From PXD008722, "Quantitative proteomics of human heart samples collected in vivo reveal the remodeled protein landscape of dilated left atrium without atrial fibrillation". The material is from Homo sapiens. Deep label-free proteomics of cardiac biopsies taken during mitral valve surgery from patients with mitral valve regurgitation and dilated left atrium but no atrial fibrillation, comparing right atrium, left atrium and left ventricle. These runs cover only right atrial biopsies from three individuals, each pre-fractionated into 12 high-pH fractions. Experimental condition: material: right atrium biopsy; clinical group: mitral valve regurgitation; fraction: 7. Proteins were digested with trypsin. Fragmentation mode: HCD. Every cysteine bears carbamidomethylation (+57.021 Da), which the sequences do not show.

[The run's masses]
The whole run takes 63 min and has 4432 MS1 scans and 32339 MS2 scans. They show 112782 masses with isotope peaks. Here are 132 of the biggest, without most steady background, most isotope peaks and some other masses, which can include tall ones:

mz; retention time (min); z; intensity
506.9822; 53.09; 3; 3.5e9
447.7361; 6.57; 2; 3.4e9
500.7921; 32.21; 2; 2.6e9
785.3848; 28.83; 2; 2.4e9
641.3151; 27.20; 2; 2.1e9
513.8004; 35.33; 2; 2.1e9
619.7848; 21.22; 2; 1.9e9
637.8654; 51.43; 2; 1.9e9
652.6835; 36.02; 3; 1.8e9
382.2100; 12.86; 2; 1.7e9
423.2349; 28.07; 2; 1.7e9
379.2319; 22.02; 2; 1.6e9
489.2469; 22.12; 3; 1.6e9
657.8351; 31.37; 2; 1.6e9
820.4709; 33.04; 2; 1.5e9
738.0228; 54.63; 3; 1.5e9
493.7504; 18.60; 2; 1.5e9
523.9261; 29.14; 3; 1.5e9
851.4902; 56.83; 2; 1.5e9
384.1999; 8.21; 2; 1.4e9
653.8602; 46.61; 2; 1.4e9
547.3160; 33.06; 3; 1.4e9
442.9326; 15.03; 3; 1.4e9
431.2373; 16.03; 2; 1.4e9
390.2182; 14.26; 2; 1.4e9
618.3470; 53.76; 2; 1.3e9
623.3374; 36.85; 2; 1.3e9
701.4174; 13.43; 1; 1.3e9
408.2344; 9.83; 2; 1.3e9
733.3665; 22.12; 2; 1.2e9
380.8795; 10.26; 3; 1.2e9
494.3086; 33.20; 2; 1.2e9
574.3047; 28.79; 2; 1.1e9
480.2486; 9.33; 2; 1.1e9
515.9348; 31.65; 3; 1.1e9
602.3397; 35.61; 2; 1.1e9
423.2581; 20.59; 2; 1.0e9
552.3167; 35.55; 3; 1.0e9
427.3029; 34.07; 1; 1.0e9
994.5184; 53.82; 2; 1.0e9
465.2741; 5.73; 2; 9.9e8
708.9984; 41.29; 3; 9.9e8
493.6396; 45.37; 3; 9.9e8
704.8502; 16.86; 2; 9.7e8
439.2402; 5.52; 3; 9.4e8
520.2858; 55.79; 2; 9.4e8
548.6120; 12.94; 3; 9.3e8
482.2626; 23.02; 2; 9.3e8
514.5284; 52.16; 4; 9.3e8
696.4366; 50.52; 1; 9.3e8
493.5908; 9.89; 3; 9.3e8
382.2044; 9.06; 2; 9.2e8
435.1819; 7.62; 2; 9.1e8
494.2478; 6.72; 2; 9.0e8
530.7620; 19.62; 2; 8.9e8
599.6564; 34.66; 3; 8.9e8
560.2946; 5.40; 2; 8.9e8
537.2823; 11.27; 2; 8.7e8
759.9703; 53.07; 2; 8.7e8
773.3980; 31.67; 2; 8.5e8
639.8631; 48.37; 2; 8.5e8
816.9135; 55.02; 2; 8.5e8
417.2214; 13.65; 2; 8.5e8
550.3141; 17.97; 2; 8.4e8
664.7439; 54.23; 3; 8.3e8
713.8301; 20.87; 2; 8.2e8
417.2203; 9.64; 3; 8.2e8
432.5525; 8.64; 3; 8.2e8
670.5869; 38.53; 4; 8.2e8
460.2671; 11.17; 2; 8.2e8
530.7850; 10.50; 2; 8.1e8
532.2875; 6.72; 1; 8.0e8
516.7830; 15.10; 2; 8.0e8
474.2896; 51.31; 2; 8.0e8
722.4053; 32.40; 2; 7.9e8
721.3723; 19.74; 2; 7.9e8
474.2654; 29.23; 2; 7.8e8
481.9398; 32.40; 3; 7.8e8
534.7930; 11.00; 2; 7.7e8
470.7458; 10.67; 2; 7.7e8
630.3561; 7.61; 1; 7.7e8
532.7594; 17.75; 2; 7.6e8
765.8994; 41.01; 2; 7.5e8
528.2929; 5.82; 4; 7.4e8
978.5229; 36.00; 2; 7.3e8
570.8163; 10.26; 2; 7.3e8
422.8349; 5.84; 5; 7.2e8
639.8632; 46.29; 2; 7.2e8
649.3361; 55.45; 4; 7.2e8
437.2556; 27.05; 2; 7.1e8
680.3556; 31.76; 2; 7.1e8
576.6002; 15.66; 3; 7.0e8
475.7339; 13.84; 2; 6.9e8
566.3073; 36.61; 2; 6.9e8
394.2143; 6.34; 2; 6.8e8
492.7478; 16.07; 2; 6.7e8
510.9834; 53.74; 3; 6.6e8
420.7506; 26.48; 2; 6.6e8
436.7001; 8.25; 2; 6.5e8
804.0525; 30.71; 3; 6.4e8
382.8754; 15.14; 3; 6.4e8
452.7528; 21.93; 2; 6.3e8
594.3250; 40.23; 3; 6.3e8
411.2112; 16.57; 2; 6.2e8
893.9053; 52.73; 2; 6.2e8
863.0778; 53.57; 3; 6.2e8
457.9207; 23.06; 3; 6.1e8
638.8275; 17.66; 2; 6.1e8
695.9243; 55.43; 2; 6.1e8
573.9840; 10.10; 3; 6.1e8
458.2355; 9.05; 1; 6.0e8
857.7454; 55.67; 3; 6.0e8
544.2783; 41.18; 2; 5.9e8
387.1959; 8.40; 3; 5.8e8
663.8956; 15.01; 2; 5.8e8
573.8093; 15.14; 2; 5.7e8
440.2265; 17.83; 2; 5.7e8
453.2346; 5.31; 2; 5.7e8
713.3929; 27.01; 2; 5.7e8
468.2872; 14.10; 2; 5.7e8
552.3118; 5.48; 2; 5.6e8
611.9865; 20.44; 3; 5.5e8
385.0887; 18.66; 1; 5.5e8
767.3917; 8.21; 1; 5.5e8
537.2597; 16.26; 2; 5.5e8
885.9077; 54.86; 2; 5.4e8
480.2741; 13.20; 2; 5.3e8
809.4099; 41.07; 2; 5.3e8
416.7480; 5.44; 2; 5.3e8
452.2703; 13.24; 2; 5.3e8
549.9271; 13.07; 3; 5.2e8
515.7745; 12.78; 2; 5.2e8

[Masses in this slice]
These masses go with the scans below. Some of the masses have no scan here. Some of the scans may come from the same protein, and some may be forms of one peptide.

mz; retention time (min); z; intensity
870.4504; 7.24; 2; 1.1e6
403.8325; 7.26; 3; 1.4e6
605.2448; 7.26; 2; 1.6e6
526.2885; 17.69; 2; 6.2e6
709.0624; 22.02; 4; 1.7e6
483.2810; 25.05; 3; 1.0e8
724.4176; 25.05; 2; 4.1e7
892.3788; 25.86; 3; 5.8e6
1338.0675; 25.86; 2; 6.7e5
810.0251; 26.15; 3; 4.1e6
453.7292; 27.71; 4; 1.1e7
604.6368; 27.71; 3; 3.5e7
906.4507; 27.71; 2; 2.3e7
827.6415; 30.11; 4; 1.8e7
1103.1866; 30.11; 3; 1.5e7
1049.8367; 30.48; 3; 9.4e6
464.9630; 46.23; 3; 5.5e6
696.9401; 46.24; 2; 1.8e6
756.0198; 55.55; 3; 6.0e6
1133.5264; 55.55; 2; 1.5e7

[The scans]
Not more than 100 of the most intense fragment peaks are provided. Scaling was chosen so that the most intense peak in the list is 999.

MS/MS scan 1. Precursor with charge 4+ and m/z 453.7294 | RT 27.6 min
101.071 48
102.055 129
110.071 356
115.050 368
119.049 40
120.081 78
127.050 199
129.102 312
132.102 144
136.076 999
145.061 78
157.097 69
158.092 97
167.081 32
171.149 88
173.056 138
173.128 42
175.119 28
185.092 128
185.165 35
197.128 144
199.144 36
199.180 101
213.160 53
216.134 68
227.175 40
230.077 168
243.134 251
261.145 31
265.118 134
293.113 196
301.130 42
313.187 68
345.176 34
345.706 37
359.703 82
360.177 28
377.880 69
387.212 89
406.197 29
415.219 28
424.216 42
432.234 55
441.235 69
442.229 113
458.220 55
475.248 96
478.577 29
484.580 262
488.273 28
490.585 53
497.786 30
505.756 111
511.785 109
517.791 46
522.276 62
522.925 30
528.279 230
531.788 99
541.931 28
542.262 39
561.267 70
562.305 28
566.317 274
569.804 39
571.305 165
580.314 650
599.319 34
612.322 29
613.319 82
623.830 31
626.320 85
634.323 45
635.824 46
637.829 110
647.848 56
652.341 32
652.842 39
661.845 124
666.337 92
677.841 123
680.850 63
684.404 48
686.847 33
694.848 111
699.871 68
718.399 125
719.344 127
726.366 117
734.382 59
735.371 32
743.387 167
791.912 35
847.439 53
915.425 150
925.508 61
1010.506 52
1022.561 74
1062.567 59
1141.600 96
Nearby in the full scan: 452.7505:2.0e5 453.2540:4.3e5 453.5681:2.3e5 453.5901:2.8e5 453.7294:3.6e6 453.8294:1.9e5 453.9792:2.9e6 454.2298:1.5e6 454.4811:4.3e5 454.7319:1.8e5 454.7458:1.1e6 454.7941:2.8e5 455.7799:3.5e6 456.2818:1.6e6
Possible peptides:
1. GGDPSKEPERVVHYEI, 99%
Source protein: NADH dehydrogenase [ubiquinone] 1 beta subcomplex subunit 8, mitochondrial (NDUFB8, O95169)
Explained peaks: E immonium = 102.055 | H immonium = 110.071 | b2 = 115.050 | y1 = 132.102 | Y immonium = 136.076 | b3 = 230.077 | y2-H2O = 243.134 | y2 = 261.145 | internal PSK = 313.187 | internal SKE = 345.176 | y3-H2O = 406.197 | internal PSKE = 442.229 | y13(3+) = 528.279 | b6 = 542.262 | y4 = 561.267 | y9-H2O(2+) = 562.305 | y9(2+) = 571.305 | b12(2+) = 626.320 | y10(2+) = 635.824 | b13(2+) = 694.848 | y11(2+) = 699.871 | internal PERVVH = 718.399 | y12-H2O(2+) = 734.382 | y12(2+) = 743.387 | y13(2+) = 791.912 | y9 = 1141.600

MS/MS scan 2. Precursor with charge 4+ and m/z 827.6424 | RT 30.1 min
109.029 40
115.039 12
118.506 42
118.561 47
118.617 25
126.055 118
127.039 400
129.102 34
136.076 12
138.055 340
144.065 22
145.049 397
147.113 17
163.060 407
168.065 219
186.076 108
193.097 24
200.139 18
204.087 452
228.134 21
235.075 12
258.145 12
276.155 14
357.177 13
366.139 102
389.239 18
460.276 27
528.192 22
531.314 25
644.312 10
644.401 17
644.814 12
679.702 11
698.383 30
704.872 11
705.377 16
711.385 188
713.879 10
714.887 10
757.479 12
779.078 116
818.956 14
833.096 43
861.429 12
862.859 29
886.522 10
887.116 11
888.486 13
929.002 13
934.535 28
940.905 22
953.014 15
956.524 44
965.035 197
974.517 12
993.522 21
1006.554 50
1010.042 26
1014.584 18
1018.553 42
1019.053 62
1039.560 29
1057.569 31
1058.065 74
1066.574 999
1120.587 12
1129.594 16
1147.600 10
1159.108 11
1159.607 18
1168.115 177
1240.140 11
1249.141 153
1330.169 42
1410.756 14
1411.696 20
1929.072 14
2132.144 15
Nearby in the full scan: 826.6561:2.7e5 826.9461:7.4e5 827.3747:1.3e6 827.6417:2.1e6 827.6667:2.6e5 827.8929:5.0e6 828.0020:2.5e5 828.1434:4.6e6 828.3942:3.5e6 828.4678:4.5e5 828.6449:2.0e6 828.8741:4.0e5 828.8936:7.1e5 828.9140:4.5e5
Possible peptides:
1. NLEKN[Glycan:HexNAc2Hex6]STKQEILAALEK, 90%
Source protein: Prosaposin (PSAP, P07602)
Explained peaks: y1-H2O = 129.102 | HexNAc fragment = 138.055 | HexNAc fragment = 144.065 | y1 = 147.113 | HexNAc-2H2O = 168.065 | HexNAc-H2O = 186.076 | a2 = 200.139 | HexNAc = 204.087 | b2 = 228.134 | y2-H2O = 258.145 | y2 = 276.155 | b3 = 357.177 | HexHexNAc = 366.139 | y3 = 389.239 | y4 = 460.276 | Hex2HexNAc = 528.192 | y5 = 531.314 | y6 = 644.401 | Y1(3+) = 711.385 | y7 = 757.479 | Y2(3+) = 779.078 | b15-NH3(2+) = 818.956 | Y3(3+) = 833.096 | y8 = 886.522 | Y4(3+) = 887.116 | Y0(2+) = 965.035 | y9 = 1014.584 | Y1(2+) = 1066.574 | Y2(2+) = 1168.115 | Y3(2+) = 1249.141 | Y4(2+) = 1330.169 | Y0 = 1929.072 | Y1 = 2132.144

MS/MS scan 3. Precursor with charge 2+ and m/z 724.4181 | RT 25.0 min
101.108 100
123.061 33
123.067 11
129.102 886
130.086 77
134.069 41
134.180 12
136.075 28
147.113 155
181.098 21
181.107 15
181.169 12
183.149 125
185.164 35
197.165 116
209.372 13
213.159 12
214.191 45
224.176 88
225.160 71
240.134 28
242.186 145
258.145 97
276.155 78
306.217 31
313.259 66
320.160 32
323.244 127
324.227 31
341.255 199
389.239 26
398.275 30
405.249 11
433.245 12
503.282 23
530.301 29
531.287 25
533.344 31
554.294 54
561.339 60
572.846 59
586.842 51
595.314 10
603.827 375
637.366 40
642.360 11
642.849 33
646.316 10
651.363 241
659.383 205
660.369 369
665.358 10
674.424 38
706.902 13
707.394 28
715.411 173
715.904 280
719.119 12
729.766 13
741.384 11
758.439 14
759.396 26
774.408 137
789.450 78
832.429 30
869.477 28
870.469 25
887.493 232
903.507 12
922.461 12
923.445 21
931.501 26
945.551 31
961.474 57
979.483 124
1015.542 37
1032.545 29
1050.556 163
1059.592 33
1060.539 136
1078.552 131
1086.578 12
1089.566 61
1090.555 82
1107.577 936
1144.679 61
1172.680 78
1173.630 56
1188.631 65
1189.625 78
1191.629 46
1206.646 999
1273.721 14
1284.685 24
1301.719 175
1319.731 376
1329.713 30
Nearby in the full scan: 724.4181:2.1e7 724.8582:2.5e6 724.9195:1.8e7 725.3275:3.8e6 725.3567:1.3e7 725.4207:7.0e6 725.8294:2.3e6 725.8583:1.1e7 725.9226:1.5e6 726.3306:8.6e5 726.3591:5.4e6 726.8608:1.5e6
Possible peptides:
1. KLVGYLDRNLEK, 99%
Source protein: Prosaposin (PSAP, P07602)
Explained peaks: a1 = 101.108 | y1-H2O = 129.102 | y1-NH3 = 130.086 | Y immonium = 136.075 | y1 = 147.113 | internal LV-CO = 185.164 | internal LV = 213.159 | a2 = 214.191 | b2-H2O = 224.176 | b2-NH3 = 225.160 | b2 = 242.186 | y2-H2O = 258.145 | y2 = 276.155 | a3 = 313.259 | internal VGY = 320.160 | b3-H2O = 323.244 | b3-NH3 = 324.227 | b3 = 341.255 | y3 = 389.239 | b4 = 398.275 | internal LVGY = 433.245 | y4 = 503.282 | b9(2+) = 530.301 | a5 = 533.344 | y9(2+) = 554.294 | b5 = 561.339 | b10(2+) = 586.842 | y10-NH3(2+) = 595.314 | y10(2+) = 603.827 | y5-NH3 = 642.360 | b11-NH3(2+) = 642.849 | b11(2+) = 651.363 | y5 = 659.383 | y11(2+) = 660.369 | b6 = 674.424 | parent-H2O(2+) = 715.411 | parent-NH3(2+) = 715.904 | y6 = 774.408 | b7 = 789.450 | y7-H2O = 869.477 | y7-NH3 = 870.469 | y7 = 887.493 | b8 = 945.551 | y8-H2O = 1032.545 | y8 = 1050.556 | b9 = 1059.592 | y9-H2O = 1089.566 | y9-NH3 = 1090.555 | y9 = 1107.577 | a10 = 1144.679 | b10 = 1172.680 | y10-H2O = 1188.631 | y10-NH3 = 1189.625 | y10 = 1206.646 | a11 = 1273.721 | b11-NH3 = 1284.685 | b11 = 1301.719 | y11 = 1319.731

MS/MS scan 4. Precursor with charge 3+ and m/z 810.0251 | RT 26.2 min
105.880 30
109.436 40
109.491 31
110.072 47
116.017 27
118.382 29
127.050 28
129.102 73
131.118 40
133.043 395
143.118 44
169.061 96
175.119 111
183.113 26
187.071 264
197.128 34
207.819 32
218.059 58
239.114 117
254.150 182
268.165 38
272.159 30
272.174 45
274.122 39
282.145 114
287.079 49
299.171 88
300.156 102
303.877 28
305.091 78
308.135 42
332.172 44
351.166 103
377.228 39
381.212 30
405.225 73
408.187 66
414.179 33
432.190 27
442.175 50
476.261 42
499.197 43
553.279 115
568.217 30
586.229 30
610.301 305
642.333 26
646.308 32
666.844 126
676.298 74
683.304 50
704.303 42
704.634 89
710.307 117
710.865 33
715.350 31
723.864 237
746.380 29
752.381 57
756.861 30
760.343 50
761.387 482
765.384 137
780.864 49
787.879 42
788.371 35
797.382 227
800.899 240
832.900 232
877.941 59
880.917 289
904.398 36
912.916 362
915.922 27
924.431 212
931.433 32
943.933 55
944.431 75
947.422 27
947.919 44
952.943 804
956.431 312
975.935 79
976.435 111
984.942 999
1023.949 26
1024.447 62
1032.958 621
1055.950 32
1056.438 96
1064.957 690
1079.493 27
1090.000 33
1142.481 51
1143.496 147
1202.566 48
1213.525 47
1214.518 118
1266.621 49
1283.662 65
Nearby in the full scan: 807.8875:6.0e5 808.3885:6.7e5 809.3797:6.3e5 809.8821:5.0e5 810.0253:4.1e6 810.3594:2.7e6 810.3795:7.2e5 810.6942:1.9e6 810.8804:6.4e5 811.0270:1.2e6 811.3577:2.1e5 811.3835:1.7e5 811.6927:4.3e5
Possible peptides:
1. EGICGSCAM[Oxidation]NINGGNTLACTRR, 99%
Source protein: Succinate dehydrogenase [ubiquinone] iron-sulfur subunit, mitochondrial (SDHB, P21912)
Explained peaks: C(cam) immonium = 133.043 | b2-H2O = 169.061 | y1 = 175.119 | b2 = 187.071 | internal CG = 218.059 | a3 = 272.159 | internal IC = 274.122 | b3-H2O = 282.145 | internal CGS-H2O = 287.079 | b3 = 300.156 | internal CGS = 305.091 | y5(2+) = 332.172 | b4-H2O = 442.175 | b5-H2O = 499.197 | y10(2+) = 553.279 | b6-H2O = 586.229 | y11(2+) = 610.301 | y5-NH3 = 646.308 | y12(2+) = 666.844 | y19(3+) = 710.307 | y13-NH3(2+) = 715.350 | y13(2+) = 723.864 | y14-CH4SO(2+) = 765.384 | y14-H2O(2+) = 788.371 | y14(2+) = 797.382 | y15-CH4SO(2+) = 800.899 | y15(2+) = 832.900 | y16-CH4SO(2+) = 880.917 | y16-NH3(2+) = 904.398 | y16(2+) = 912.916 | y17-CH4SO(2+) = 924.431 | y17-H2O(2+) = 947.422 | y17-NH3(2+) = 947.919 | y18-CH4SO(2+) = 952.943 | y17(2+) = 956.431 | y18-H2O(2+) = 975.935 | y18-NH3(2+) = 976.435 | y18(2+) = 984.942 | y19-CH4SO(2+) = 1032.958 | y19-H2O(2+) = 1055.950 | y19-NH3(2+) = 1056.438 | y19(2+) = 1064.957 | y11-NH3 = 1202.566

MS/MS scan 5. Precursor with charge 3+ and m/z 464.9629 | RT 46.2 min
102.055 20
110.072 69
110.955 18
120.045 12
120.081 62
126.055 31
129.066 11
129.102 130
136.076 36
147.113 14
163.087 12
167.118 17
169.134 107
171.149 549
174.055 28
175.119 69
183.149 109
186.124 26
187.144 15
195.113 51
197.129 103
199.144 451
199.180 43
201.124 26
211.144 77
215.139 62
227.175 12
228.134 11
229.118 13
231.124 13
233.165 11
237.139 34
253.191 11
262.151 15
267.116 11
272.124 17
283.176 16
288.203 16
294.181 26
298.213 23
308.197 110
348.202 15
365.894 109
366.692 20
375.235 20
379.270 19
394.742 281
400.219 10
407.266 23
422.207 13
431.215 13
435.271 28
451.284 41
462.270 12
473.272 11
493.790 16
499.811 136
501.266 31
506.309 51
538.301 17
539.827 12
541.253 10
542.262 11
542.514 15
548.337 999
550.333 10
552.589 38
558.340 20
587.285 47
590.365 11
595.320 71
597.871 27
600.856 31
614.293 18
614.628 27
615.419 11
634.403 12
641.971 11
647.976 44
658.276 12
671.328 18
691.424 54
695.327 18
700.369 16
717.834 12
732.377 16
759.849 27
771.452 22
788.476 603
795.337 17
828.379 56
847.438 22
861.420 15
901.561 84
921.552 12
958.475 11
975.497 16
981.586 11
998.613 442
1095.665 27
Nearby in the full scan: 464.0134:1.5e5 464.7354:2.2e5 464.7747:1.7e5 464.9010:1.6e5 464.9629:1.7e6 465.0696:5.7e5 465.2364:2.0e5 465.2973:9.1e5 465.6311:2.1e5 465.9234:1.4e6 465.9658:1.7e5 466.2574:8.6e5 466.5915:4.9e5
Possible peptides:
1. VVVPPLPGKAFLR, 99%
Source protein: Sorting nexin-3 (SNX3, O60493)
Explained peaks: F immonium = 120.081 | internal PP-CO = 167.118 | internal VP-CO = 169.134 | a2 = 171.149 | y1 = 175.119 | internal PL-CO = 183.149 | internal GK = 186.124 | internal PP = 195.113 | internal VP = 197.129 | b2 = 199.144 | internal PL = 211.144 | internal PGK = 283.176 | y2 = 288.203 | internal VPP = 294.181 | b3 = 298.213 | internal PPL = 308.197 | y10(3+) = 365.894 | y7(2+) = 394.742 | internal VPPL = 407.266 | y3 = 435.271 | y8(2+) = 451.284 | internal PPLPG = 462.270 | y9(2+) = 499.811 | y4 = 506.309 | y10-NH3(2+) = 539.827 | y10(2+) = 548.337 | internal PPLPGK = 590.365 | y11(2+) = 597.871 | y5 = 634.403 | y6 = 691.424 | y7-NH3 = 771.452 | y7 = 788.476 | y8 = 901.561 | y9-NH3 = 981.586 | y9 = 998.613 | y10 = 1095.665

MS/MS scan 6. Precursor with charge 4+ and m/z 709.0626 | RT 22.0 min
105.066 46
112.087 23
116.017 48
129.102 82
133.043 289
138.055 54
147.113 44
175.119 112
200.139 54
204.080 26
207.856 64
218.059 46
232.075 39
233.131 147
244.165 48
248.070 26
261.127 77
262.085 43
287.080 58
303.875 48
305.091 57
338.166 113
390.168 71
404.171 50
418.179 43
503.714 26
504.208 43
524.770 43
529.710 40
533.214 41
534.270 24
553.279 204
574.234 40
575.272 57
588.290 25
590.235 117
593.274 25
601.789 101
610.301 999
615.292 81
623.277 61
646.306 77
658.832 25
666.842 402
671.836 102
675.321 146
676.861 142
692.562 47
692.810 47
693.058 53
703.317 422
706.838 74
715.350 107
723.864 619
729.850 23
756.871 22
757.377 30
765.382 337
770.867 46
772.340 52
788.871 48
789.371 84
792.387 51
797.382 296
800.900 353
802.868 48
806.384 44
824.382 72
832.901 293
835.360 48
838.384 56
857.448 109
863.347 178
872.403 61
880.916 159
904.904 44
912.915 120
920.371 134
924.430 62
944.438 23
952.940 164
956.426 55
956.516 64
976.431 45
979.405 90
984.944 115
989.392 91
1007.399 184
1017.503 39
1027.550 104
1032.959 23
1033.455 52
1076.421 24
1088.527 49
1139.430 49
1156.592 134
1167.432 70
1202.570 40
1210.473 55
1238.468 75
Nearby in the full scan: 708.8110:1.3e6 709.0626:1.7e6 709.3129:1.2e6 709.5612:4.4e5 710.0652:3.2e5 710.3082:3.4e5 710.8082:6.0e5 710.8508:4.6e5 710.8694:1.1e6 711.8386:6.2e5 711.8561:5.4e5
Possible peptides:
1. SCREGICGSCAM[Oxidation]NINGGNTLACTRR with an M+2 precursor, 99%
Source protein: Succinate dehydrogenase [ubiquinone] iron-sulfur subunit, mitochondrial (SDHB, P21912)
Explained peaks: R-NH3 immonium = 112.087 | C(cam) immonium = 133.043 | y1 = 175.119 | internal CA-CO = 204.080 | internal CG = 218.059 | internal CA = 232.075 | b2 = 248.070 | internal M[Oxidation]N = 262.085 | internal CGS-H2O = 287.080 | internal CGS = 305.091 | b3 = 404.171 | b9(2+) = 504.208 | y9(2+) = 524.770 | b4 = 533.214 | y10(2+) = 553.279 | y4-NH3 = 575.272 | b5 = 590.235 | y11-NH3(2+) = 601.789 | y11(2+) = 610.301 | y5-NH3 = 646.306 | y12(2+) = 666.842 | a6 = 675.321 | parent-CH4SO(4+) = 692.562 | parent-CH4SO(4+) M+1 = 692.810 | parent-CH4SO(4+) M+2 = 693.058 | b6 = 703.317 | y13-NH3(2+) = 715.350 | y13(2+) = 723.864 | y14-CH4SO(2+) = 765.382 | y14-NH3(2+) = 788.871 | y14-NH3(2+) M+1 = 789.371 | y14(2+) = 797.382 | y15-CH4SO(2+) = 800.900 | y15-NH3(2+) = 824.382 | y15(2+) = 832.901 | b7 = 863.347 | y16-CH4SO(2+) = 880.916 | y16(2+) = 912.915 | b8 = 920.371 | y17-CH4SO(2+) = 924.430 | y18-CH4SO(2+) = 952.940 | y17(2+) = 956.426 | y18-NH3(2+) = 976.431 | a9 = 979.405 | y18(2+) = 984.944 | b9-H2O = 989.392 | b9 = 1007.399 | y10-NH3 = 1088.527 | b10 = 1167.432 | y11-NH3 = 1202.570 | a11 = 1210.473 | b11 = 1238.468

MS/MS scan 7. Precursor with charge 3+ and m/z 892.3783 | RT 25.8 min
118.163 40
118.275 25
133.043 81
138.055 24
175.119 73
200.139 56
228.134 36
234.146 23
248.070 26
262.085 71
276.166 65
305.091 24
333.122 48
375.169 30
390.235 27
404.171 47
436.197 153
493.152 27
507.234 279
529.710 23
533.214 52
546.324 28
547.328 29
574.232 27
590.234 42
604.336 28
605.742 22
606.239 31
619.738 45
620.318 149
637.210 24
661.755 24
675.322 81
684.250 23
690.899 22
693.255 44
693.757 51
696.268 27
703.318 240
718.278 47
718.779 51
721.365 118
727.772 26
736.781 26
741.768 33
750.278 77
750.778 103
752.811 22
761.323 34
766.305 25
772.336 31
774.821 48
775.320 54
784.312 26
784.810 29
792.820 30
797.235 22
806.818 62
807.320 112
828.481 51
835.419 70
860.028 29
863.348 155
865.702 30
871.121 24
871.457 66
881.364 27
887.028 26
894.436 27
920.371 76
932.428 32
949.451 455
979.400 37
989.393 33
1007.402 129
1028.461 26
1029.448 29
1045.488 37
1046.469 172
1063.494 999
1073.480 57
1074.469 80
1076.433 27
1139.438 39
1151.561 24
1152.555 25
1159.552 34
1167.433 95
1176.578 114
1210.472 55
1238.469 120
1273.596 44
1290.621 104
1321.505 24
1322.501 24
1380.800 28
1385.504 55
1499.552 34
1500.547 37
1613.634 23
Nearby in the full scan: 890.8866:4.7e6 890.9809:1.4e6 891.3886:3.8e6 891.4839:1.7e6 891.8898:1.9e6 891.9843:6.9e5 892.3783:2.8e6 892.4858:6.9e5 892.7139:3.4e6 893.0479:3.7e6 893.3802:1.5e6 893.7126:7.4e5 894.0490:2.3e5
Possible peptides:
1. SCREGICGSCAM[Oxidation]NINGGNTLACTR, 99%
Source protein: Succinate dehydrogenase [ubiquinone] iron-sulfur subunit, mitochondrial (SDHB, P21912)
Explained peaks: C(cam) immonium = 133.043 | y1 = 175.119 | internal NI-CO = 200.139 | internal NI = 228.134 | b2 = 248.070 | internal M[Oxidation]N = 262.085 | y2 = 276.166 | internal CGS = 305.091 | internal AM[Oxidation]N = 333.122 | internal M[Oxidation]NI = 375.169 | b3 = 404.171 | y3 = 436.197 | internal CAM[Oxidation]N = 493.152 | y4 = 507.234 | b4 = 533.214 | b5 = 590.234 | b11(2+) = 619.738 | y5 = 620.318 | a6 = 675.322 | b12-H2O(2+) = 684.250 | b12(2+) = 693.255 | b12(2+) M+1 = 693.757 | b6 = 703.318 | y6 = 721.365 | b13-NH3(2+) = 741.768 | b13(2+) = 750.278 | b13(2+) M+1 = 750.778 | b14(2+) = 806.818 | b14(2+) M+1 = 807.320 | b7 = 863.348 | b8 = 920.371 | y9-NH3 = 932.428 | y9 = 949.451 | b9-H2O = 989.393 | b9 = 1007.402 | y10-H2O = 1045.488 | y10-NH3 = 1046.469 | y10 = 1063.494 | b20-NH3(2+) = 1076.433 | a10 = 1139.438 | y11-NH3 = 1159.552 | b10 = 1167.433 | y11 = 1176.578 | a11 = 1210.472 | b11 = 1238.469 | y12-NH3 = 1273.596 | y12 = 1290.621 | b12-CH4SO = 1321.505 | b12-CH4SO M+1 = 1322.501 | b12 = 1385.504 | b13 = 1499.552 | b13 M+1 = 1500.547

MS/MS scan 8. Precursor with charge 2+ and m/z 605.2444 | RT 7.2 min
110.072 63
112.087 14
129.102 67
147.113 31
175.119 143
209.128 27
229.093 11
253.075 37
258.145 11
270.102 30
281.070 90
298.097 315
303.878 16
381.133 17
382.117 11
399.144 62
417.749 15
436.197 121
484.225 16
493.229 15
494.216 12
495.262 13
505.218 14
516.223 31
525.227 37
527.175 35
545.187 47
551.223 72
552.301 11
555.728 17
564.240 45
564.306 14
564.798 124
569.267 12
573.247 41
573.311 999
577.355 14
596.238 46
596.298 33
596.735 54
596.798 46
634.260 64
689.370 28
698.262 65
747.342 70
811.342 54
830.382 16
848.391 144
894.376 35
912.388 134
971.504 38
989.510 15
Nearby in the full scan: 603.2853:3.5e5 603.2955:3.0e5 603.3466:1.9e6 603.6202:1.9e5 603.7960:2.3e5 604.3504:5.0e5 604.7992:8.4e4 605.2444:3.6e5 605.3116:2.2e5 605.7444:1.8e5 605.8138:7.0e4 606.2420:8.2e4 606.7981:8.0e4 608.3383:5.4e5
Possible peptides:
1. CHTIM[Oxidation]N[Deamidated]CTR, 99%
Source protein: Succinate dehydrogenase [ubiquinone] iron-sulfur subunit, mitochondrial (SDHB, P21912)
Explained peaks: H immonium = 110.072 | R-NH3 immonium = 112.087 | y1 = 175.119 | a2 = 270.102 | b2 = 298.097 | b3-H2O = 381.133 | b3 = 399.144 | y3 = 436.197 | y8-CH4SO(2+) = 493.229 | b4-H2O = 494.216 | y8-H2O(2+) = 516.223 | y8(2+) = 525.227 | y4 = 551.223 | parent-CH4SO(2+) = 573.247 | parent-H2O(2+) = 596.238 | parent-NH3(2+) = 596.735 | y5-CH4SO = 634.260 | y5 = 698.262 | y6-CH4SO = 747.342 | y6 = 811.342 | y7-CH4SO = 848.391 | y7-H2O = 894.376 | y7 = 912.388

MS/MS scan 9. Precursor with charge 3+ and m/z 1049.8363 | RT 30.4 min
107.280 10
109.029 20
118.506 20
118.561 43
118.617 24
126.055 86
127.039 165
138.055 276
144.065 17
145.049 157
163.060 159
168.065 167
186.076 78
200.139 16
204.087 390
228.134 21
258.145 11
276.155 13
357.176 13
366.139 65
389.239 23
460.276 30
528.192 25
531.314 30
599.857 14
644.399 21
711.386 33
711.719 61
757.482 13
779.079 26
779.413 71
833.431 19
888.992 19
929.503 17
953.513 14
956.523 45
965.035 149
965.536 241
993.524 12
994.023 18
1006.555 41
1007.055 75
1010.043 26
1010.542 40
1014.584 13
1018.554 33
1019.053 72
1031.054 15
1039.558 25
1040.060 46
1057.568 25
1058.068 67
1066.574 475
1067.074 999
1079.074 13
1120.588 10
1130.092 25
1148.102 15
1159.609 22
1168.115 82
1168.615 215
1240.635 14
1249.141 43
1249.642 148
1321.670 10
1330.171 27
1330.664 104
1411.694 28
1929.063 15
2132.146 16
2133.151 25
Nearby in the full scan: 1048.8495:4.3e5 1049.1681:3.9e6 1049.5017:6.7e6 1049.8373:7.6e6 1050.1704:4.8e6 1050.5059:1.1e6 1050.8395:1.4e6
Possible peptides:
1. NLEKN[Glycan:HexNAc2Hex5]STKQEILAALEK with an M+2 precursor, 90%
Source protein: Prosaposin (PSAP, P07602)
Explained peaks: HexNAc fragment = 138.055 | HexNAc fragment = 144.065 | HexNAc-2H2O = 168.065 | HexNAc-H2O = 186.076 | a2 = 200.139 | HexNAc = 204.087 | b2 = 228.134 | y2-H2O = 258.145 | y2 = 276.155 | b3 = 357.176 | HexHexNAc = 366.139 | y3 = 389.239 | y4 = 460.276 | Hex2HexNAc = 528.192 | y5 = 531.314 | y6 = 644.399 | Y1(3+) = 711.386 | Y1(3+) M+1 = 711.719 | y7 = 757.482 | Y2(3+) = 779.079 | Y2(3+) M+1 = 779.413 | Y0(2+) = 965.035 | Y0(2+) M+1 = 965.536 | y9 = 1014.584 | Y1(2+) = 1066.574 | Y1(2+) M+1 = 1067.074 | Y2(2+) = 1168.115 | Y2(2+) M+1 = 1168.615 | Y3(2+) = 1249.141 | Y3(2+) M+1 = 1249.642 | Y4(2+) = 1330.171 | Y4(2+) M+1 = 1330.664 | Y0 = 1929.063 | Y1 = 2132.146 | Y1 M+1 = 2133.151

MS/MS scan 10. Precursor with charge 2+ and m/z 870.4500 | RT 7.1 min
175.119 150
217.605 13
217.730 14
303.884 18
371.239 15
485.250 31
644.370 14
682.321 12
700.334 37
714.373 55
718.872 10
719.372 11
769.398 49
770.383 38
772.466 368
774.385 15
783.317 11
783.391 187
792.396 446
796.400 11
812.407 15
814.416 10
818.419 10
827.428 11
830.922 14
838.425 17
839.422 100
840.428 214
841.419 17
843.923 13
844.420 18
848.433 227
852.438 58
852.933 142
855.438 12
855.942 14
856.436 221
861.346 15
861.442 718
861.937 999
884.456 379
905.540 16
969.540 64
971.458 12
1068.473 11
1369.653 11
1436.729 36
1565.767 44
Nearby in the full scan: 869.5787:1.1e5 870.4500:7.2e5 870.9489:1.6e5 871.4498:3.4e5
Possible peptides:
1. TLRVQGNDHSATRER, 90%
Source protein: Inter-alpha-trypsin inhibitor heavy chain H4 (ITIH4, Q14624)
Explained peaks: y1 = 175.119 | b3 = 371.239 | b13(2+) = 718.872 | y6 = 719.372 | b14-H2O(2+) = 774.385 | b14(2+) = 783.391 | y7-H2O = 838.425 | y7 = 856.436 | parent-H2O(2+) = 861.442 | parent-NH3(2+) = 861.937 | b8 = 884.456 | y8 = 971.458 | y9-NH3 = 1068.473 | y12 = 1369.653 | b13 = 1436.729 | b14 = 1565.767

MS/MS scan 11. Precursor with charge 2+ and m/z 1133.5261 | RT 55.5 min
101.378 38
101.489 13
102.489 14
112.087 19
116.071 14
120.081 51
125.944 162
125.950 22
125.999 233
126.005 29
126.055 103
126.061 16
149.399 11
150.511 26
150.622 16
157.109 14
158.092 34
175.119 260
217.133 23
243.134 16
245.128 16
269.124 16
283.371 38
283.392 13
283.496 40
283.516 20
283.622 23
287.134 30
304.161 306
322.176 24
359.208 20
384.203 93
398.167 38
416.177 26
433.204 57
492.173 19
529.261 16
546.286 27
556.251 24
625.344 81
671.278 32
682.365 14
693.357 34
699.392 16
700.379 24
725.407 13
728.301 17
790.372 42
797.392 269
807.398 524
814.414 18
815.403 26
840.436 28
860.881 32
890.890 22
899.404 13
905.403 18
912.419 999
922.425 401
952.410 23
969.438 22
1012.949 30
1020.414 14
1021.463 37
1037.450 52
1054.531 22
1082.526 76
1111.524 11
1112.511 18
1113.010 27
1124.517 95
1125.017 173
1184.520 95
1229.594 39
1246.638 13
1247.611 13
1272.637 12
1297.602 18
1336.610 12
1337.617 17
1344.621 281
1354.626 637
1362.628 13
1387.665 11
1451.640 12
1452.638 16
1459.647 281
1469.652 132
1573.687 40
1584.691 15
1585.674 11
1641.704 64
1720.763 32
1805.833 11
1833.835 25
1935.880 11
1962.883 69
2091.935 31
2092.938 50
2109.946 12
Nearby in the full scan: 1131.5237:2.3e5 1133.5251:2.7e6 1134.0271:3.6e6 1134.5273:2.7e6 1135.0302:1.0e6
Possible peptides:
1. [Gln->pyro-Glu]-QLPFRGDDGIFDDNFIEER, 99%
Source protein: Sorting nexin-3 (SNX3, O60493)
Explained peaks: R-NH3 immonium = 112.087 | F immonium = 120.081 | y1-H2O = 157.109 | y1-NH3 = 158.092 | y1 = 175.119 | internal PF-CO = 217.133 | internal IE = 243.134 | internal PF = 245.128 | y2-NH3 = 287.134 | y2 = 304.161 | b3 = 322.176 | y3-NH3 = 416.177 | y3 = 433.204 | internal FDDN = 492.173 | y4-NH3 = 529.261 | y4 = 546.286 | b5 = 625.344 | b6 = 682.365 | y5 = 693.357 | y6-NH3 = 790.372 | b7 = 797.392 | y6 = 807.398 | b15(2+) = 860.881 | y15-NH3(2+) = 890.890 | y15(2+) = 899.404 | y7-NH3 = 905.403 | b8 = 912.419 | y7 = 922.425 | b9-NH3 = 952.410 | b9 = 969.438 | y17-NH3(2+) = 1012.949 | y17(2+) = 1021.463 | y8 = 1037.450 | a10 = 1054.531 | b10 = 1082.526 | parent-H2O(2+) = 1124.517 | parent-NH3(2+) = 1125.017 | y9 = 1184.520 | b11 = 1229.594 | y10 = 1297.602 | y11-H2O = 1336.610 | y11-H2O M+1 = 1337.617 | b12 = 1344.621 | y11 = 1354.626 | y12-H2O = 1451.640 | y12-NH3 = 1452.638 | b13 = 1459.647 | y12 = 1469.652 | b14 = 1573.687 | y13 = 1584.691 | y14 = 1641.704 | b15 = 1720.763 | b16 = 1833.835 | b17 = 1962.883 | b18 = 2091.935 | b18 M+1 = 2092.938

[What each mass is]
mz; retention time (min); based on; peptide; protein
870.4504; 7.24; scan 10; TLRVQGNDHSATRER; ITIH4
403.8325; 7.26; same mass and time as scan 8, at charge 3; CHTIM[Oxidation]N[Deamidated]CTR; SDHB
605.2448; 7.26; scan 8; CHTIM[Oxidation]N[Deamidated]CTR; SDHB
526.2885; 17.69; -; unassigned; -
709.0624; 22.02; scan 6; SCREGICGSCAM[Oxidation]NINGGNTLACTRR with an M+2 precursor; SDHB
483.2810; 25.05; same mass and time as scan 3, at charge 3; KLVGYLDRNLEK; PSAP
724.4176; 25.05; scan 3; KLVGYLDRNLEK; PSAP
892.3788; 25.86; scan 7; SCREGICGSCAM[Oxidation]NINGGNTLACTR; SDHB
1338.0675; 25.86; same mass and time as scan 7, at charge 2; SCREGICGSCAM[Oxidation]NINGGNTLACTR; SDHB
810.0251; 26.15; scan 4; EGICGSCAM[Oxidation]NINGGNTLACTRR; SDHB
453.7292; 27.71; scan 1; GGDPSKEPERVVHYEI; NDUFB8
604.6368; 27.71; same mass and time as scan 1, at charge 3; GGDPSKEPERVVHYEI; NDUFB8
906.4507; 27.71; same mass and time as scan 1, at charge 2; GGDPSKEPERVVHYEI; NDUFB8
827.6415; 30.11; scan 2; NLEKN[Glycan:HexNAc2Hex6]STKQEILAALEK; PSAP
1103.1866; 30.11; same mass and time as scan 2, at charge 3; NLEKN[Glycan:HexNAc2Hex6]STKQEILAALEK; PSAP
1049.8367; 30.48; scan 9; NLEKN[Glycan:HexNAc2Hex5]STKQEILAALEK with an M+2 precursor; PSAP
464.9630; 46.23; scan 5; VVVPPLPGKAFLR; SNX3
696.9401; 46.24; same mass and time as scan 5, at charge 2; VVVPPLPGKAFLR; SNX3
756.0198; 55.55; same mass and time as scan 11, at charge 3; [Gln->pyro-Glu]-QLPFRGDDGIFDDNFIEER; SNX3
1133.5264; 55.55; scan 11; [Gln->pyro-Glu]-QLPFRGDDGIFDDNFIEER; SNX3

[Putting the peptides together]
- Scans 2, 3 and 9: 2 peptides of Prosaposin (PSAP, P07602). These scans cover residues 414-438 of its 524 residues.
- Scans 4, 6, 7 and 8: 4 peptides of Succinate dehydrogenase [ubiquinone] iron-sulfur subunit, mitochondrial (SDHB, P21912). These scans cover residues 92-116 and 243-251 of its 280 residues.
- Scans 5 and 11: 2 peptides of Sorting nexin-3 (SNX3, O60493). These scans cover residues 87-118 of its 162 residues.